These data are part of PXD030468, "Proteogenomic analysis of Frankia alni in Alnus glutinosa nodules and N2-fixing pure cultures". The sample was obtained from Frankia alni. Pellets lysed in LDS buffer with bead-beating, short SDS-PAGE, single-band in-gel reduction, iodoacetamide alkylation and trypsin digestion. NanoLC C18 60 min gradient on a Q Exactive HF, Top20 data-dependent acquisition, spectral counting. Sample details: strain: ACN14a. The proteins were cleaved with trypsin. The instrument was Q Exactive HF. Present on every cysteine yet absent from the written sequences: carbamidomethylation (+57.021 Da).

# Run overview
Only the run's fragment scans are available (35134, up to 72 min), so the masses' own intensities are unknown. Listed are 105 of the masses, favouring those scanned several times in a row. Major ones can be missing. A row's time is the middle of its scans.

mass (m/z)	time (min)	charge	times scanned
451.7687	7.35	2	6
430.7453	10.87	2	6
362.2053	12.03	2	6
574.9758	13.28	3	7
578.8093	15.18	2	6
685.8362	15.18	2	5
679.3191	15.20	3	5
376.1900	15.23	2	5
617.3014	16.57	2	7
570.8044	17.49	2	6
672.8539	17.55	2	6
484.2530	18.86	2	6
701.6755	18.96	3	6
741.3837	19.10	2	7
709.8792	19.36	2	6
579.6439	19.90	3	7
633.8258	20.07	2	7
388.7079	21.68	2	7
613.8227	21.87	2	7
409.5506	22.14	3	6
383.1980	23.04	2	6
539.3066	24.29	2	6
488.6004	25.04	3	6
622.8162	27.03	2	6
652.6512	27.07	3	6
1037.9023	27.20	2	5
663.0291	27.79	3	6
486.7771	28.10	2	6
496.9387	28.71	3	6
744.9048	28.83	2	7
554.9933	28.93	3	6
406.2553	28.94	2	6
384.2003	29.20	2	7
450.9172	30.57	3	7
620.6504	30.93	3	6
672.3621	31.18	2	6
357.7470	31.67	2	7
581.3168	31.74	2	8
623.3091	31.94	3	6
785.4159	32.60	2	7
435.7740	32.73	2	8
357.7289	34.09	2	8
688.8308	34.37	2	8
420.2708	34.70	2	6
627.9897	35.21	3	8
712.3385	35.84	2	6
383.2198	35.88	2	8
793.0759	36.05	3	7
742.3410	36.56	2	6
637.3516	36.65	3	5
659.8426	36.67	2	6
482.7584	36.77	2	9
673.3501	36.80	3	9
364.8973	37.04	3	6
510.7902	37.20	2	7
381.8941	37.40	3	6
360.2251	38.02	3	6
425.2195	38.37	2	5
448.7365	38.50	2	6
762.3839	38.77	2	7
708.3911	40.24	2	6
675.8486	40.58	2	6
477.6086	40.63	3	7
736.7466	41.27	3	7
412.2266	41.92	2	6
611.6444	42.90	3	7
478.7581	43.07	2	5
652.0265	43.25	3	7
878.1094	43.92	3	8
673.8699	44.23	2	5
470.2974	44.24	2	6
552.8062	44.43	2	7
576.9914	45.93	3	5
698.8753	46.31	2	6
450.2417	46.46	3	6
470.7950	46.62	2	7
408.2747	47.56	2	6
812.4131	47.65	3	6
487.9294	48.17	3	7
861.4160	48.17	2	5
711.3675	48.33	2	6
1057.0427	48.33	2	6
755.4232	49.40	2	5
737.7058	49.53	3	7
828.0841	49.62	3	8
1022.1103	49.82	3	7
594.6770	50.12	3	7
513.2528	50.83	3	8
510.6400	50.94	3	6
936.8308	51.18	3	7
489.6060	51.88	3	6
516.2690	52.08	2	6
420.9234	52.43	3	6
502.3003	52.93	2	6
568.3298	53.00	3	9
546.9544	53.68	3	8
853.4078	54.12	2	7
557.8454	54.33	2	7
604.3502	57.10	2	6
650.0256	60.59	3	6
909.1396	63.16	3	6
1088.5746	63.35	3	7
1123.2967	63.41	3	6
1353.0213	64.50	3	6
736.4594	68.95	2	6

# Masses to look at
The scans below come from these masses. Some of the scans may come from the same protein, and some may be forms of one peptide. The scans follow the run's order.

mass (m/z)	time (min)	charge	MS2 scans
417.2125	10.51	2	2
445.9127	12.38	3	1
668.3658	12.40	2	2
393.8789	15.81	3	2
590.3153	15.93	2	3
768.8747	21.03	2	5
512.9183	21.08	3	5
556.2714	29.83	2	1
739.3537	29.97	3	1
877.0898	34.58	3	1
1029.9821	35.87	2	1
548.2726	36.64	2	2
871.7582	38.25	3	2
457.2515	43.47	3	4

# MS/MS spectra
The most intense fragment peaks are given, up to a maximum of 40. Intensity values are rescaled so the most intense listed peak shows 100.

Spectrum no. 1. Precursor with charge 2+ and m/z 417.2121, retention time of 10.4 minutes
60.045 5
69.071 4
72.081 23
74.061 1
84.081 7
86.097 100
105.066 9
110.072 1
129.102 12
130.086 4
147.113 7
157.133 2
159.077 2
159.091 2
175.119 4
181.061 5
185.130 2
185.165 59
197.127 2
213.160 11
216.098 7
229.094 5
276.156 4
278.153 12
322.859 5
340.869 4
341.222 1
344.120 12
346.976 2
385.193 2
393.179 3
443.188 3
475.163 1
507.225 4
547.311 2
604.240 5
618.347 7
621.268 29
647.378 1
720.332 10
Ion assignments:
| m/z | ion |
|---|---|
| 147.113 | y1 |
| 278.153 | y2 |
| 393.179 | y3 |
| 507.225 | y4 |
| 621.268 | y5 |
| 720.332 | y6 |
| 213.160 | b2 |
| 129.102 | y1-H2O |
| 130.086 | y1-NH3 |
| 604.240 | y5-NH3 |
| 185.165 | a2 |
| 229.094 | internal NN |
| 344.120 | internal NND |
| 443.188 | internal VNND |
| 475.163 | internal NNDM |
| 72.081 | imm V |
| 84.081 | imm K-NH3 |
| 86.097 | imm L/I |
Sequences that fit:
- IVNNDMK: 0.99
Protein: Nitrogenase iron protein (nifH, Q0RAV4)

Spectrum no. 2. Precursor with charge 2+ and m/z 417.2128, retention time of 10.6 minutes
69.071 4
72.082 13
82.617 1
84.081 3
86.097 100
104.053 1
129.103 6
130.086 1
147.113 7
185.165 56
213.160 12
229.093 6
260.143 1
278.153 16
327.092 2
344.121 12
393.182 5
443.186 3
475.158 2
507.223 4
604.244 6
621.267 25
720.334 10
The same precursor as scan 1 and at about the same time. Shared peaks include that scan's b2, y1, y2, y3, y4, y5 and y6.
Ion assignments:
| m/z | ion |
|---|---|
| 147.113 | y1 |
| 278.153 | y2 |
| 393.182 | y3 |
| 507.223 | y4 |
| 621.267 | y5 |
| 720.334 | y6 |
| 213.160 | b2 |
| 129.103 | y1-H2O |
| 130.086 | y1-NH3 |
| 260.143 | y2-H2O |
| 604.244 | y5-NH3 |
| 185.165 | a2 |
| 229.093 | internal NN |
| 344.121 | internal NND |
| 443.186 | internal VNND |
| 475.158 | internal NNDM |
| 72.082 | imm V |
| 84.081 | imm K-NH3 |
| 86.097 | imm L/I |
| 104.053 | imm M |
Sequences that fit:
- IVNNDMK: 0.99
Protein: Nitrogenase iron protein (nifH, Q0RAV4)

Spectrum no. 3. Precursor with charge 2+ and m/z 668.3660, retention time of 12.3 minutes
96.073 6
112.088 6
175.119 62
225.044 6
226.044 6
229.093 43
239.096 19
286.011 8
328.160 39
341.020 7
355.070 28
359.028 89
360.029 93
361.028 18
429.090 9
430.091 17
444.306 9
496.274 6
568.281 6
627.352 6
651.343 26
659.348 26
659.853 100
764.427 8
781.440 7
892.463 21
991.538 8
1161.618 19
Ion assignments:
| m/z | ion |
|---|---|
| 175.119 | y1 |
| 444.306 | y3 |
| 781.440 | y6 |
| 229.093 | b2 |
| 328.160 | b3 |
| 1161.618 | b10 |
| 627.352 | y5-NH3 |
| 764.427 | y6-NH3 |
| 892.463 | y7-NH3 |
| 991.538 | y8-NH3 |
| 496.274 | y8-NH3 2+ |
| 659.853 | parent-NH3 2+ |
| 112.088 | imm R-NH3 |
Sequences that fit:
- NNVVQHAELRR: 0.99
Protein: Nitrogenase iron protein (nifH, Q0RAV4)

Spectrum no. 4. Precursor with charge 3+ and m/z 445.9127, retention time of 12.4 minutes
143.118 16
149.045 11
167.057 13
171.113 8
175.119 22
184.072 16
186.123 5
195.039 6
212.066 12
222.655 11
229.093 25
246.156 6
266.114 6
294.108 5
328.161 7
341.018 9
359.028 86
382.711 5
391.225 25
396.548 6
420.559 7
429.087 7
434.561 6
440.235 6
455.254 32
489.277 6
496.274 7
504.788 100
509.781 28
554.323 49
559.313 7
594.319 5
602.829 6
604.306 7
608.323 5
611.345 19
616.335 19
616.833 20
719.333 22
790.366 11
The same neutral mass as scan 3, in a different charge state and at about the same time. Shared peaks include that scan's b2, b3 and y1.
Ion assignments:
| m/z | ion |
|---|---|
| 175.119 | y1 |
| 222.655 | y3 2+ |
| 391.225 | y6 2+ |
| 455.254 | y7 2+ |
| 504.788 | y8 2+ |
| 554.323 | y9 2+ |
| 611.345 | y10 2+ |
| 229.093 | b2 |
| 328.161 | b3 |
| 382.711 | y6-NH3 2+ |
| 496.274 | y8-NH3 2+ |
| 602.829 | y10-NH3 2+ |
| 212.066 | b2-NH3 |
| 440.235 | parent-NH3 3+ |
Sequences that fit:
- NNVVQHAELRR: 0.99
Protein: Nitrogenase iron protein (nifH, Q0RAV4)

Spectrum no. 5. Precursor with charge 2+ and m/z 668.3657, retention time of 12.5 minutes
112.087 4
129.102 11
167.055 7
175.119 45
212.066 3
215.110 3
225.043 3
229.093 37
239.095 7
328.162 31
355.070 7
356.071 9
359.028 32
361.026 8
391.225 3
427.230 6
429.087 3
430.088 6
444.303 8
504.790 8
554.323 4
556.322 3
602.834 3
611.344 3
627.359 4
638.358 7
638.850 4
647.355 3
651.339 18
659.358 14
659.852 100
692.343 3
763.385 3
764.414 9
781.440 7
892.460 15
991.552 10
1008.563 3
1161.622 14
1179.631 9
Same neutral mass as scan 4, at another charge and at about the same time. Shared peaks include scan 4's b2, b3, y1, y6 2+, y8 2+, y9 2+ and y10 2+.
Ion assignments:
| m/z | ion |
|---|---|
| 175.119 | y1 |
| 444.303 | y3 |
| 781.440 | y6 |
| 391.225 | y6 2+ |
| 1008.563 | y8 |
| 504.790 | y8 2+ |
| 554.323 | y9 2+ |
| 611.344 | y10 2+ |
| 229.093 | b2 |
| 328.162 | b3 |
| 427.230 | b4 |
| 692.343 | b6 |
| 763.385 | b7 |
| 1161.622 | b10 |
| 556.322 | y4-NH3 |
| 627.359 | y5-NH3 |
| 764.414 | y6-NH3 |
| 991.552 | y8-NH3 |
| 602.834 | y10-NH3 2+ |
| 212.066 | b2-NH3 |
| 659.358 | parent-H2O 2+ |
| 659.852 | parent-NH3 2+ |
| 112.087 | imm R-NH3 |
Sequences that fit:
- NNVVQHAELRR: 0.99
Protein: Nitrogenase iron protein (nifH, Q0RAV4)

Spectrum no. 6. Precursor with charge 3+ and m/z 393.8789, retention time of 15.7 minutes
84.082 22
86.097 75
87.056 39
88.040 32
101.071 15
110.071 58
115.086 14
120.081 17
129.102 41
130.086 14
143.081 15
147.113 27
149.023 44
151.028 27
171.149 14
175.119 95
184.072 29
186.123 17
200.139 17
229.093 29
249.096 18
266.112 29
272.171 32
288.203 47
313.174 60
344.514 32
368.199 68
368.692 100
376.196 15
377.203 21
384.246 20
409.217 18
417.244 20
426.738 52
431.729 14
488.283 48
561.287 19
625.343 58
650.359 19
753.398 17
Relative to scan 4, this peptide measures about 156.10 Da lighter. Shared peaks include scan 4's b2 and y1. Moved by the same mass, divided by the ion's charge: that scan's y6 2+ to 313.174 (y5 2+ here), y7 2+ to 377.203 (y6 2+ here), y8 2+ to 426.738 (y7 2+ here).
Ion assignments:
| m/z | ion |
|---|---|
| 175.119 | y1 |
| 288.203 | y2 |
| 417.244 | y3 |
| 488.283 | y4 |
| 625.343 | y5 |
| 313.174 | y5 2+ |
| 753.398 | y6 |
| 377.203 | y6 2+ |
| 426.738 | y7 2+ |
| 229.093 | b2 |
| 368.199 | y6-H2O 2+ |
| 368.692 | y6-NH3 2+ |
| 409.217 | b4-H2O |
| 87.056 | a1 |
| 86.097 | imm L/I |
| 101.071 | imm Q |
| 110.071 | imm H |
Sequences that fit:
- NNVVQHAELR: 0.99
Protein: Nitrogenase iron protein (nifH, Q0RAV4)

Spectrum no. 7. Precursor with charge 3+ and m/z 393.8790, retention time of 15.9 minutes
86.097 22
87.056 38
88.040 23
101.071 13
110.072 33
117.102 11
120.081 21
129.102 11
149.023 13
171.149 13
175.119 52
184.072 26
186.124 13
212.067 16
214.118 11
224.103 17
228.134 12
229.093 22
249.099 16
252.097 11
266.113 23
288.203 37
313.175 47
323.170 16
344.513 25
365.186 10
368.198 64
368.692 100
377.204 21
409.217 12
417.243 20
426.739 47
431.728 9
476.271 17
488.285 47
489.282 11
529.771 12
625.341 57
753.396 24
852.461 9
Same precursor as scan 6 and at about the same time. Recurring here: that scan's y2, y3, y4, y5, y5 2+, y6, y6 2+ and y7 2+.
Ion assignments:
| m/z | ion |
|---|---|
| 175.119 | y1 |
| 288.203 | y2 |
| 417.243 | y3 |
| 488.285 | y4 |
| 625.341 | y5 |
| 313.175 | y5 2+ |
| 753.396 | y6 |
| 377.204 | y6 2+ |
| 852.461 | y7 |
| 426.739 | y7 2+ |
| 476.271 | y8 2+ |
| 229.093 | b2 |
| 368.198 | y6-H2O 2+ |
| 368.692 | y6-NH3 2+ |
| 212.067 | b2-NH3 |
| 409.217 | b4-H2O |
| 87.056 | a1 |
| 186.124 | internal NV-CO |
| 214.118 | internal NV |
| 228.134 | internal VQ |
| 86.097 | imm L/I |
| 101.071 | imm Q |
| 110.072 | imm H |
Sequences that fit:
- NNVVQHAELR: 0.99
Protein: Nitrogenase iron protein (nifH, Q0RAV4)

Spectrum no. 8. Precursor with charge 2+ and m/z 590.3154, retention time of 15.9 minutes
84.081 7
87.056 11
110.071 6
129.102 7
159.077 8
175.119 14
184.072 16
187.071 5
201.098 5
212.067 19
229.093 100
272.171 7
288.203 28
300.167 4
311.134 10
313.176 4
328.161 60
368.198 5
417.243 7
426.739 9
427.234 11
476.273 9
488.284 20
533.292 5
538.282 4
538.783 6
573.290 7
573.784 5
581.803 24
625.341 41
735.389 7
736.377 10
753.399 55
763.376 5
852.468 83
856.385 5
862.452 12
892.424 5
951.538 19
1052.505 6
Same neutral mass as scan 7, in a different charge state and at about the same time. Recurring here: that scan's y3, y4, y5, y5 2+, y6, y7, y7 2+ and y8 2+.
Ion assignments:
| m/z | ion |
|---|---|
| 175.119 | y1 |
| 288.203 | y2 |
| 417.243 | y3 |
| 488.284 | y4 |
| 625.341 | y5 |
| 313.176 | y5 2+ |
| 753.399 | y6 |
| 852.468 | y7 |
| 426.739 | y7 2+ |
| 951.538 | y8 |
| 476.273 | y8 2+ |
| 533.292 | y9 2+ |
| 229.093 | b2 |
| 328.161 | b3 |
| 427.234 | b4 |
| 763.376 | b7 |
| 892.424 | b8 |
| 735.389 | y6-H2O |
| 736.377 | y6-NH3 |
| 368.198 | y6-H2O 2+ |
| 212.067 | b2-NH3 |
| 311.134 | b3-NH3 |
| 87.056 | a1 |
| 201.098 | a2 |
| 300.167 | a3 |
| 581.803 | parent-NH3 2+ |
| 110.071 | imm H |
Sequences that fit:
- NNVVQHAELR: 0.99
Protein: Nitrogenase iron protein (nifH, Q0RAV4)

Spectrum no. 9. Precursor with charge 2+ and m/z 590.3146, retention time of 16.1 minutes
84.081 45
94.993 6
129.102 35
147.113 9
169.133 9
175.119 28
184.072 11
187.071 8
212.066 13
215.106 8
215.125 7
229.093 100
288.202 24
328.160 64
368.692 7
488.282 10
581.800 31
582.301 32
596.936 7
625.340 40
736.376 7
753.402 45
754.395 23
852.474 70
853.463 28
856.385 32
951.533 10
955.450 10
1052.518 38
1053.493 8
Same neutral mass as scan 6, in a different charge state and at about the same time. Recurring here: scan 6's b2, y1, y2, y4, y5 and y6.
Ion assignments:
| m/z | ion |
|---|---|
| 175.119 | y1 |
| 288.202 | y2 |
| 488.282 | y4 |
| 625.340 | y5 |
| 753.402 | y6 |
| 852.474 | y7 |
| 951.533 | y8 |
| 229.093 | b2 |
| 328.160 | b3 |
| 736.376 | y6-NH3 |
| 368.692 | y6-NH3 2+ |
| 212.066 | b2-NH3 |
| 581.800 | parent-NH3 2+ |
| 582.301 | parent-NH3 2+ isotope |
Sequences that fit:
- NNVVQHAELR: 0.99
Protein: Nitrogenase iron protein (nifH, Q0RAV4)

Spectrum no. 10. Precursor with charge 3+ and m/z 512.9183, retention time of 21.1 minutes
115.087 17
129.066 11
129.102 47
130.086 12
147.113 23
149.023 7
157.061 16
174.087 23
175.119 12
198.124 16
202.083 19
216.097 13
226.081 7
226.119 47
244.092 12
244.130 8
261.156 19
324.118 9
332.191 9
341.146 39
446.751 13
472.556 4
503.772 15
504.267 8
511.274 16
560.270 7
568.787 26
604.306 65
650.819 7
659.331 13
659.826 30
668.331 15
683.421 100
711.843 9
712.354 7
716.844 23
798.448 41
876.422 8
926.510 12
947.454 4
Ion assignments:
| m/z | ion |
|---|---|
| 147.113 | y1 |
| 261.156 | y2 |
| 332.191 | y3 |
| 446.751 | y7 2+ |
| 511.274 | y8 2+ |
| 568.787 | y9 2+ |
| 604.306 | y10 2+ |
| 668.331 | y11 2+ |
| 711.843 | y12 2+ |
| 202.083 | b2 |
| 129.102 | y1-H2O |
| 130.086 | y1-NH3 |
| 244.130 | y2-NH3 |
| 560.270 | y9-NH3 2+ |
| 659.331 | y11-H2O 2+ |
| 659.826 | y11-NH3 2+ |
| 174.087 | a2 |
Sequences that fit:
- NSQADEYRQLANK: 0.99
Protein: Nitrogenase iron protein (nifH, Q0RAV4)

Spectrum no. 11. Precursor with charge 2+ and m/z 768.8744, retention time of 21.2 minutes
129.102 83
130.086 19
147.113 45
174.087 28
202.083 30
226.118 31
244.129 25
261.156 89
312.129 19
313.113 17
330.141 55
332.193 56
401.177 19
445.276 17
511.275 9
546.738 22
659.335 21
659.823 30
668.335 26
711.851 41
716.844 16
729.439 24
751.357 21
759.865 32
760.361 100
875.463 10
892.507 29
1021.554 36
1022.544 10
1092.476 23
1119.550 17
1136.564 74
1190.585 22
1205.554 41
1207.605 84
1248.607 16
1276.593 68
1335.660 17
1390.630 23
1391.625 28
The same neutral mass as scan 10, in a different charge state and at about the same time. Shared peaks include that scan's b2, y1, y2, y3, y8 2+, y11 2+ and y12 2+.
Ion assignments:
| m/z | ion |
|---|---|
| 147.113 | y1 |
| 261.156 | y2 |
| 332.193 | y3 |
| 445.276 | y4 |
| 729.439 | y6 |
| 892.507 | y7 |
| 511.275 | y8 2+ |
| 1136.564 | y9 |
| 1207.605 | y10 |
| 1335.660 | y11 |
| 668.335 | y11 2+ |
| 711.851 | y12 2+ |
| 202.083 | b2 |
| 330.141 | b3 |
| 401.177 | b4 |
| 1092.476 | b9 |
| 546.738 | b9 2+ |
| 1205.554 | b10 |
| 1276.593 | b11 |
| 1390.630 | b12 |
| 129.102 | y1-H2O |
| 130.086 | y1-NH3 |
| 244.129 | y2-NH3 |
| 875.463 | y7-NH3 |
| 1119.550 | y9-NH3 |
| 1190.585 | y10-NH3 |
| 659.335 | y11-H2O 2+ |
| 659.823 | y11-NH3 2+ |
| 312.129 | b3-H2O |
| 313.113 | b3-NH3 |
| 174.087 | a2 |
| 759.865 | parent-H2O 2+ |
| 760.361 | parent-NH3 2+ |
| 1391.625 | b12 isotope |
Sequences that fit:
- NSQADEYRQLANK: 0.99
Protein: Nitrogenase iron protein (nifH, Q0RAV4)

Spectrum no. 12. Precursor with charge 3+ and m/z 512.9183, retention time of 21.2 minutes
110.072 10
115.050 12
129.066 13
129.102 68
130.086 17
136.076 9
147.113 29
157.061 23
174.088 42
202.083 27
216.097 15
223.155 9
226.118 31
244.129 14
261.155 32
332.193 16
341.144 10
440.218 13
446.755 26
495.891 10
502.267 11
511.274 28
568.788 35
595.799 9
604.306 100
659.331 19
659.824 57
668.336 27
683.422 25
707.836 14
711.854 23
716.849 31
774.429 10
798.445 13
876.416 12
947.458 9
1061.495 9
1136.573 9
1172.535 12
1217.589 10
Same precursor as scan 10 and at about the same time. Recurring here: scan 10's y2, y3, y7 2+, y8 2+, y9 2+, y10 2+, y11 2+ and y12 2+.
Ion assignments:
| m/z | ion |
|---|---|
| 147.113 | y1 |
| 261.155 | y2 |
| 332.193 | y3 |
| 446.755 | y7 2+ |
| 511.274 | y8 2+ |
| 1136.573 | y9 |
| 568.788 | y9 2+ |
| 604.306 | y10 2+ |
| 668.336 | y11 2+ |
| 711.854 | y12 2+ |
| 202.083 | b2 |
| 129.102 | y1-H2O |
| 130.086 | y1-NH3 |
| 244.129 | y2-NH3 |
| 502.267 | y8-H2O 2+ |
| 595.799 | y10-NH3 2+ |
| 659.331 | y11-H2O 2+ |
| 659.824 | y11-NH3 2+ |
| 174.088 | a2 |
| 216.097 | internal SQ |
| 136.076 | imm Y |
Sequences that fit:
- NSQADEYRQLANK: 0.99
Protein: Nitrogenase iron protein (nifH, Q0RAV4)

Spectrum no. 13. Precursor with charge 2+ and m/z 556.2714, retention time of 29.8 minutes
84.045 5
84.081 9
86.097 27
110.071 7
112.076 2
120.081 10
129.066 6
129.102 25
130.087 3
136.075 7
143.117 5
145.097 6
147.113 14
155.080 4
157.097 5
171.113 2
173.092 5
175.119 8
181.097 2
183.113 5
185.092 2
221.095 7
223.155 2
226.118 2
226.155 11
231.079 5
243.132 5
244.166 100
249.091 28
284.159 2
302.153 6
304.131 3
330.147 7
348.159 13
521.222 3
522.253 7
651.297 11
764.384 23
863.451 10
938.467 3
Ion assignments:
| m/z | ion |
|---|---|
| 147.113 | y1 |
| 244.166 | y2 |
| 522.253 | y4 |
| 651.297 | y5 |
| 764.384 | y6 |
| 863.451 | y7 |
| 249.091 | b2 |
| 348.159 | b3 |
| 129.102 | y1-H2O |
| 130.087 | y1-NH3 |
| 226.155 | y2-H2O |
| 185.092 | b2-CH4SO |
| 231.079 | b2-H2O |
| 284.159 | b3-CH4SO |
| 330.147 | b3-H2O |
| 221.095 | a2 |
| 243.132 | internal IE |
| 521.222 | internal IEYD |
| 84.045 | imm E-H2O |
| 84.081 | imm K-NH3 |
| 86.097 | imm L/I |
| 136.075 | imm Y |
Sequences that fit:
- M(+15.99)TVIEYDPK: 0.99
Protein: Nitrogenase iron protein (nifH, Q0RAV4)

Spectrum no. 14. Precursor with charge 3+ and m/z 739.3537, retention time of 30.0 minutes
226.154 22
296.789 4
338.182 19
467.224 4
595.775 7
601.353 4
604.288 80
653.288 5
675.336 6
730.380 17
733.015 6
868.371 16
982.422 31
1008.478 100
Ion assignments:
| m/z | ion |
|---|---|
| 338.182 | y2 |
| 467.224 | y3 |
| 653.288 | y5 |
| 868.371 | y7 |
| 982.422 | y8 |
| 604.288 | y10 2+ |
| 601.353 | b5 |
| 1008.478 | b8 |
| 595.775 | y10-NH3 2+ |
| 733.015 | parent-H2O 3+ |
| 226.154 | internal PK |
Sequences that fit:
- RMTVIEYDPKNSQADEYR as its M+1 isotope: 0.90
Protein: Nitrogenase iron protein (nifH, Q0RAV4)

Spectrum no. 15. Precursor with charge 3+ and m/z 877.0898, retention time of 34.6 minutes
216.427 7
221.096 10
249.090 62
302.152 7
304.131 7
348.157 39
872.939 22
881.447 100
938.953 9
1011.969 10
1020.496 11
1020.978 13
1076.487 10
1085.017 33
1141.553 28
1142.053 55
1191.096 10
Ion assignments:
| m/z | ion |
|---|---|
| 881.447 | y15 2+ |
| 938.953 | y16 2+ |
| 1020.496 | y17 2+ |
| 1085.017 | y18 2+ |
| 1141.553 | y19 2+ |
| 1191.096 | y20 2+ |
| 249.090 | b2 |
| 348.157 | b3 |
| 872.939 | y15-NH3 2+ |
| 1011.969 | y17-NH3 2+ |
| 1076.487 | b9-NH3 |
| 221.096 | a2 |
| 1142.053 | y19 2+ isotope |
Sequences that fit:
- M(+15.99)TVIEYDPKNSQADEYRQLANK: 0.90
Protein: Nitrogenase iron protein (nifH, Q0RAV4)

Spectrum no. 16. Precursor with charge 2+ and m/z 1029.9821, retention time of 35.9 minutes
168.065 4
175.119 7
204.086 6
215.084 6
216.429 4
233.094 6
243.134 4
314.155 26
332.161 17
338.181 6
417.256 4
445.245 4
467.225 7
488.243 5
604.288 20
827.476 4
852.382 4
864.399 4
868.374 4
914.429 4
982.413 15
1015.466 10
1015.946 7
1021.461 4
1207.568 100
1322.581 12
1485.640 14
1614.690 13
Ion assignments:
| m/z | ion |
|---|---|
| 175.119 | y1 |
| 338.181 | y2 |
| 467.225 | y3 |
| 868.374 | y7 |
| 982.413 | y8 |
| 1207.568 | y10 |
| 604.288 | y10 2+ |
| 1322.581 | y11 |
| 1485.640 | y12 |
| 1614.690 | y13 |
| 864.399 | y14 2+ |
| 233.094 | b2 |
| 332.161 | b3 |
| 445.245 | b4 |
| 852.382 | b7 |
| 215.084 | b2-H2O |
| 314.155 | b3-H2O |
| 1021.461 | parent-NH3 2+ |
| 243.134 | internal IE |
Sequences that fit:
- MTVIEYDPKNSQADEYR: 0.90
Protein: Nitrogenase iron protein (nifH, Q0RAV4)

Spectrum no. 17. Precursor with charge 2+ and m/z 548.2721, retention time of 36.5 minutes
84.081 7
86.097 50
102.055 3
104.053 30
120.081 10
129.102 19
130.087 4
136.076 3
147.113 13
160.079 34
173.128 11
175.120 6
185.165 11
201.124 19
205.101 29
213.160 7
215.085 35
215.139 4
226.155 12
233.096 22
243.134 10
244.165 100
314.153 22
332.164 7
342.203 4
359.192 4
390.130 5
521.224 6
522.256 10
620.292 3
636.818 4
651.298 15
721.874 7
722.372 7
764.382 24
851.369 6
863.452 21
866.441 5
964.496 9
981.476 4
Against scan 13, this peptide measures about 16.00 Da lighter. Shared peaks include scan 13's y1, y2, y4, y5, y6 and y7. Shifted by that mass: scan 13's b2 to 233.096, b3 to 332.164.
Ion assignments:
| m/z | ion |
|---|---|
| 147.113 | y1 |
| 244.165 | y2 |
| 359.192 | y3 |
| 522.256 | y4 |
| 651.298 | y5 |
| 764.382 | y6 |
| 863.452 | y7 |
| 964.496 | y8 |
| 233.096 | b2 |
| 332.164 | b3 |
| 129.102 | y1-H2O |
| 130.087 | y1-NH3 |
| 226.155 | y2-H2O |
| 215.085 | b2-H2O |
| 314.153 | b3-H2O |
| 205.101 | a2 |
| 173.128 | internal TV-CO |
| 185.165 | internal VI-CO |
| 201.124 | internal TV |
| 213.160 | internal VI |
| 215.139 | internal IE-CO |
| 243.134 | internal IE |
| 342.203 | internal VIE |
| 521.224 | internal IEYD |
| 84.081 | imm K-NH3 |
| 86.097 | imm L/I |
| 102.055 | imm E |
| 104.053 | imm M |
| 136.076 | imm Y |
Sequences that fit:
- MTVIEYDPK: 0.99
Protein: Nitrogenase iron protein (nifH, Q0RAV4)

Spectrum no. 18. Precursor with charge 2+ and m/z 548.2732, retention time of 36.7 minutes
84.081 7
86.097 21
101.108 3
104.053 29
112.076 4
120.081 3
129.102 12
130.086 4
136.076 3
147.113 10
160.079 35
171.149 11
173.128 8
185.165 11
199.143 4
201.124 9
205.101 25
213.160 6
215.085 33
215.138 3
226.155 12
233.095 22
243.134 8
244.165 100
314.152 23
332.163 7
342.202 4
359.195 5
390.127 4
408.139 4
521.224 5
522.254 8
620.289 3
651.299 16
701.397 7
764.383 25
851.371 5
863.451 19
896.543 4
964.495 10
The same precursor as scan 17 and at about the same time. Recurring here: that scan's y1, y2, y3, y4, y5, y6, y7 and y8.
Ion assignments:
| m/z | ion |
|---|---|
| 147.113 | y1 |
| 244.165 | y2 |
| 359.195 | y3 |
| 522.254 | y4 |
| 651.299 | y5 |
| 764.383 | y6 |
| 863.451 | y7 |
| 964.495 | y8 |
| 233.095 | b2 |
| 332.163 | b3 |
| 129.102 | y1-H2O |
| 130.086 | y1-NH3 |
| 226.155 | y2-H2O |
| 215.085 | b2-H2O |
| 314.152 | b3-H2O |
| 205.101 | a2 |
| 173.128 | internal TV-CO |
| 185.165 | internal VI-CO |
| 201.124 | internal TV |
| 213.160 | internal VI |
| 215.138 | internal IE-CO |
| 243.134 | internal IE |
| 342.202 | internal VIE |
| 390.127 | internal EYD-H2O |
| 408.139 | internal EYD |
| 521.224 | internal IEYD |
| 84.081 | imm K-NH3 |
| 86.097 | imm L/I |
| 101.108 | imm K |
| 104.053 | imm M |
| 136.076 | imm Y |
Sequences that fit:
- MTVIEYDPK: 0.99
Protein: Nitrogenase iron protein (nifH, Q0RAV4)

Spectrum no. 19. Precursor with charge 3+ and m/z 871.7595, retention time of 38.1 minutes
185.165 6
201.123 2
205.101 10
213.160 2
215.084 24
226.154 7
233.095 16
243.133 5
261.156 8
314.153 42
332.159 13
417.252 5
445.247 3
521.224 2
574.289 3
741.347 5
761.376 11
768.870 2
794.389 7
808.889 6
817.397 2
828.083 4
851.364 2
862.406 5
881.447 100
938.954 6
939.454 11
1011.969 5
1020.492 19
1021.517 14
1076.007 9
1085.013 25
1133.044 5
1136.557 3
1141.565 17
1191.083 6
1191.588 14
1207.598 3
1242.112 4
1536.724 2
Compared with scan 15, the neutral mass is about 15.99 Da lighter. The peaks in common include that scan's y15 2+, y16 2+, y17 2+, y19 2+ and y20 2+. Shifted by that mass: scan 15's b2 to 233.095, b3 to 332.159.
Ion assignments:
| m/z | ion |
|---|---|
| 261.156 | y2 |
| 1136.557 | y9 |
| 1207.598 | y10 |
| 1536.724 | y13 |
| 768.870 | y13 2+ |
| 881.447 | y15 2+ |
| 938.954 | y16 2+ |
| 1020.492 | y17 2+ |
| 1141.565 | y19 2+ |
| 761.376 | y19 3+ |
| 1191.083 | y20 2+ |
| 794.389 | y20 3+ |
| 233.095 | b2 |
| 332.159 | b3 |
| 445.247 | b4 |
| 574.289 | b5 |
| 1191.588 | b10 |
| 1085.013 | b18 2+ |
| 215.084 | b2-H2O |
| 314.153 | b3-H2O |
| 1011.969 | b17-H2O 2+ |
| 1076.007 | b18-H2O 2+ |
| 1133.044 | b19-NH3 2+ |
| 205.101 | a2 |
| 417.252 | a4 |
| 185.165 | internal VI-CO |
| 201.123 | internal TV |
| 213.160 | internal VI |
| 226.154 | internal PK |
| 243.133 | internal IE |
| 521.224 | internal IEYD |
| 939.454 | y16 2+ isotope |
Sequences that fit:
- MTVIEYDPKNSQADEYRQLANK: 0.99
Protein: Nitrogenase iron protein (nifH, Q0RAV4)

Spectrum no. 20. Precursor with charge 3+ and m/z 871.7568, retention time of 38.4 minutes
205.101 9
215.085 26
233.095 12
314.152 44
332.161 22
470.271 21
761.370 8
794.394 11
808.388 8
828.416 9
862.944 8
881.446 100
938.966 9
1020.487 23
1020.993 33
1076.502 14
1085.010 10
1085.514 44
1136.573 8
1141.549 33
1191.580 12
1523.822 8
The same precursor as scan 19 and at about the same time. Recurring here: that scan's b10, b18 2+, y9, y15 2+, y16 2+, y17 2+, y19 3+ and y20 3+.
Ion assignments:
| m/z | ion |
|---|---|
| 1136.573 | y9 |
| 881.446 | y15 2+ |
| 938.966 | y16 2+ |
| 1020.487 | y17 2+ |
| 761.370 | y19 3+ |
| 794.394 | y20 3+ |
| 233.095 | b2 |
| 332.161 | b3 |
| 1191.580 | b10 |
| 1085.010 | b18 2+ |
| 1141.549 | b19 2+ |
| 215.085 | b2-H2O |
| 314.152 | b3-H2O |
| 1076.502 | b18-NH3 2+ |
| 205.101 | a2 |
| 1020.993 | y17 2+ isotope |
Sequences that fit:
- MTVIEYDPKNSQADEYRQLANK: 0.90
Protein: Nitrogenase iron protein (nifH, Q0RAV4)

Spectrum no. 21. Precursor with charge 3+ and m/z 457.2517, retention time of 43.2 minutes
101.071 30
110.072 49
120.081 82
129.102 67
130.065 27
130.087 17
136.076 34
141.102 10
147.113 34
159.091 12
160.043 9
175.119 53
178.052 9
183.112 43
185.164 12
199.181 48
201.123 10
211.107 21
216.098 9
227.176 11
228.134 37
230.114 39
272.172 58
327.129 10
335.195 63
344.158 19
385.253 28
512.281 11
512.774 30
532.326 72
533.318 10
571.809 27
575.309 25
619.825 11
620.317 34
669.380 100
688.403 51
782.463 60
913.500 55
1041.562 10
Ion assignments:
| m/z | ion |
|---|---|
| 175.119 | y1 |
| 272.172 | y2 |
| 385.253 | y3 |
| 532.326 | y4 |
| 669.380 | y5 |
| 335.195 | y5 2+ |
| 782.463 | y6 |
| 913.500 | y7 |
| 1041.562 | y8 |
| 571.809 | y9 2+ |
| 228.134 | b2 |
| 512.774 | y8-NH3 2+ |
| 619.825 | y10-H2O 2+ |
| 620.317 | y10-NH3 2+ |
| 211.107 | b2-NH3 |
| 216.098 | internal NT |
| 230.114 | internal TQ |
| 344.158 | internal NTQ |
| 101.071 | imm Q |
| 110.072 | imm H |
| 120.081 | imm F |
Sequences that fit:
- LNTQMIHFIPR: 0.99
Protein: Nitrogenase iron protein (nifH, Q0RAV4)

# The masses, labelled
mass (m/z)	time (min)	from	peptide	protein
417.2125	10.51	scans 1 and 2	IVNNDMK	nifH
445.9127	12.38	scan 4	NNVVQHAELRR	nifH
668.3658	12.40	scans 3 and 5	NNVVQHAELRR	nifH
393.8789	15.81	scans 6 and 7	NNVVQHAELR	nifH
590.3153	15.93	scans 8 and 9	NNVVQHAELR	nifH
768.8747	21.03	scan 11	NSQADEYRQLANK	nifH
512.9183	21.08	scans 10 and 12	NSQADEYRQLANK	nifH
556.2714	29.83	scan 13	M(+15.99)TVIEYDPK	nifH
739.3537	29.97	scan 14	RMTVIEYDPKNSQADEYR as its M+1 isotope	nifH
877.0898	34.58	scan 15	M(+15.99)TVIEYDPKNSQADEYRQLANK	nifH
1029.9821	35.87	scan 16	MTVIEYDPKNSQADEYR	nifH
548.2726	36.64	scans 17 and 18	MTVIEYDPK	nifH
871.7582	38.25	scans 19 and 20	MTVIEYDPKNSQADEYRQLANK	nifH
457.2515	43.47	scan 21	LNTQMIHFIPR	nifH

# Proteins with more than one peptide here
- Scans 1, 2, 3, 4, 5, 6, 7, 8, 9, 10, 11, 12, 13, 14, 15, 16, 17, 18, 19, 20 and 21: 9 peptides of Nitrogenase iron protein (nifH, Q0RAV4). These scans cover residues 245-295 of its 331 residues.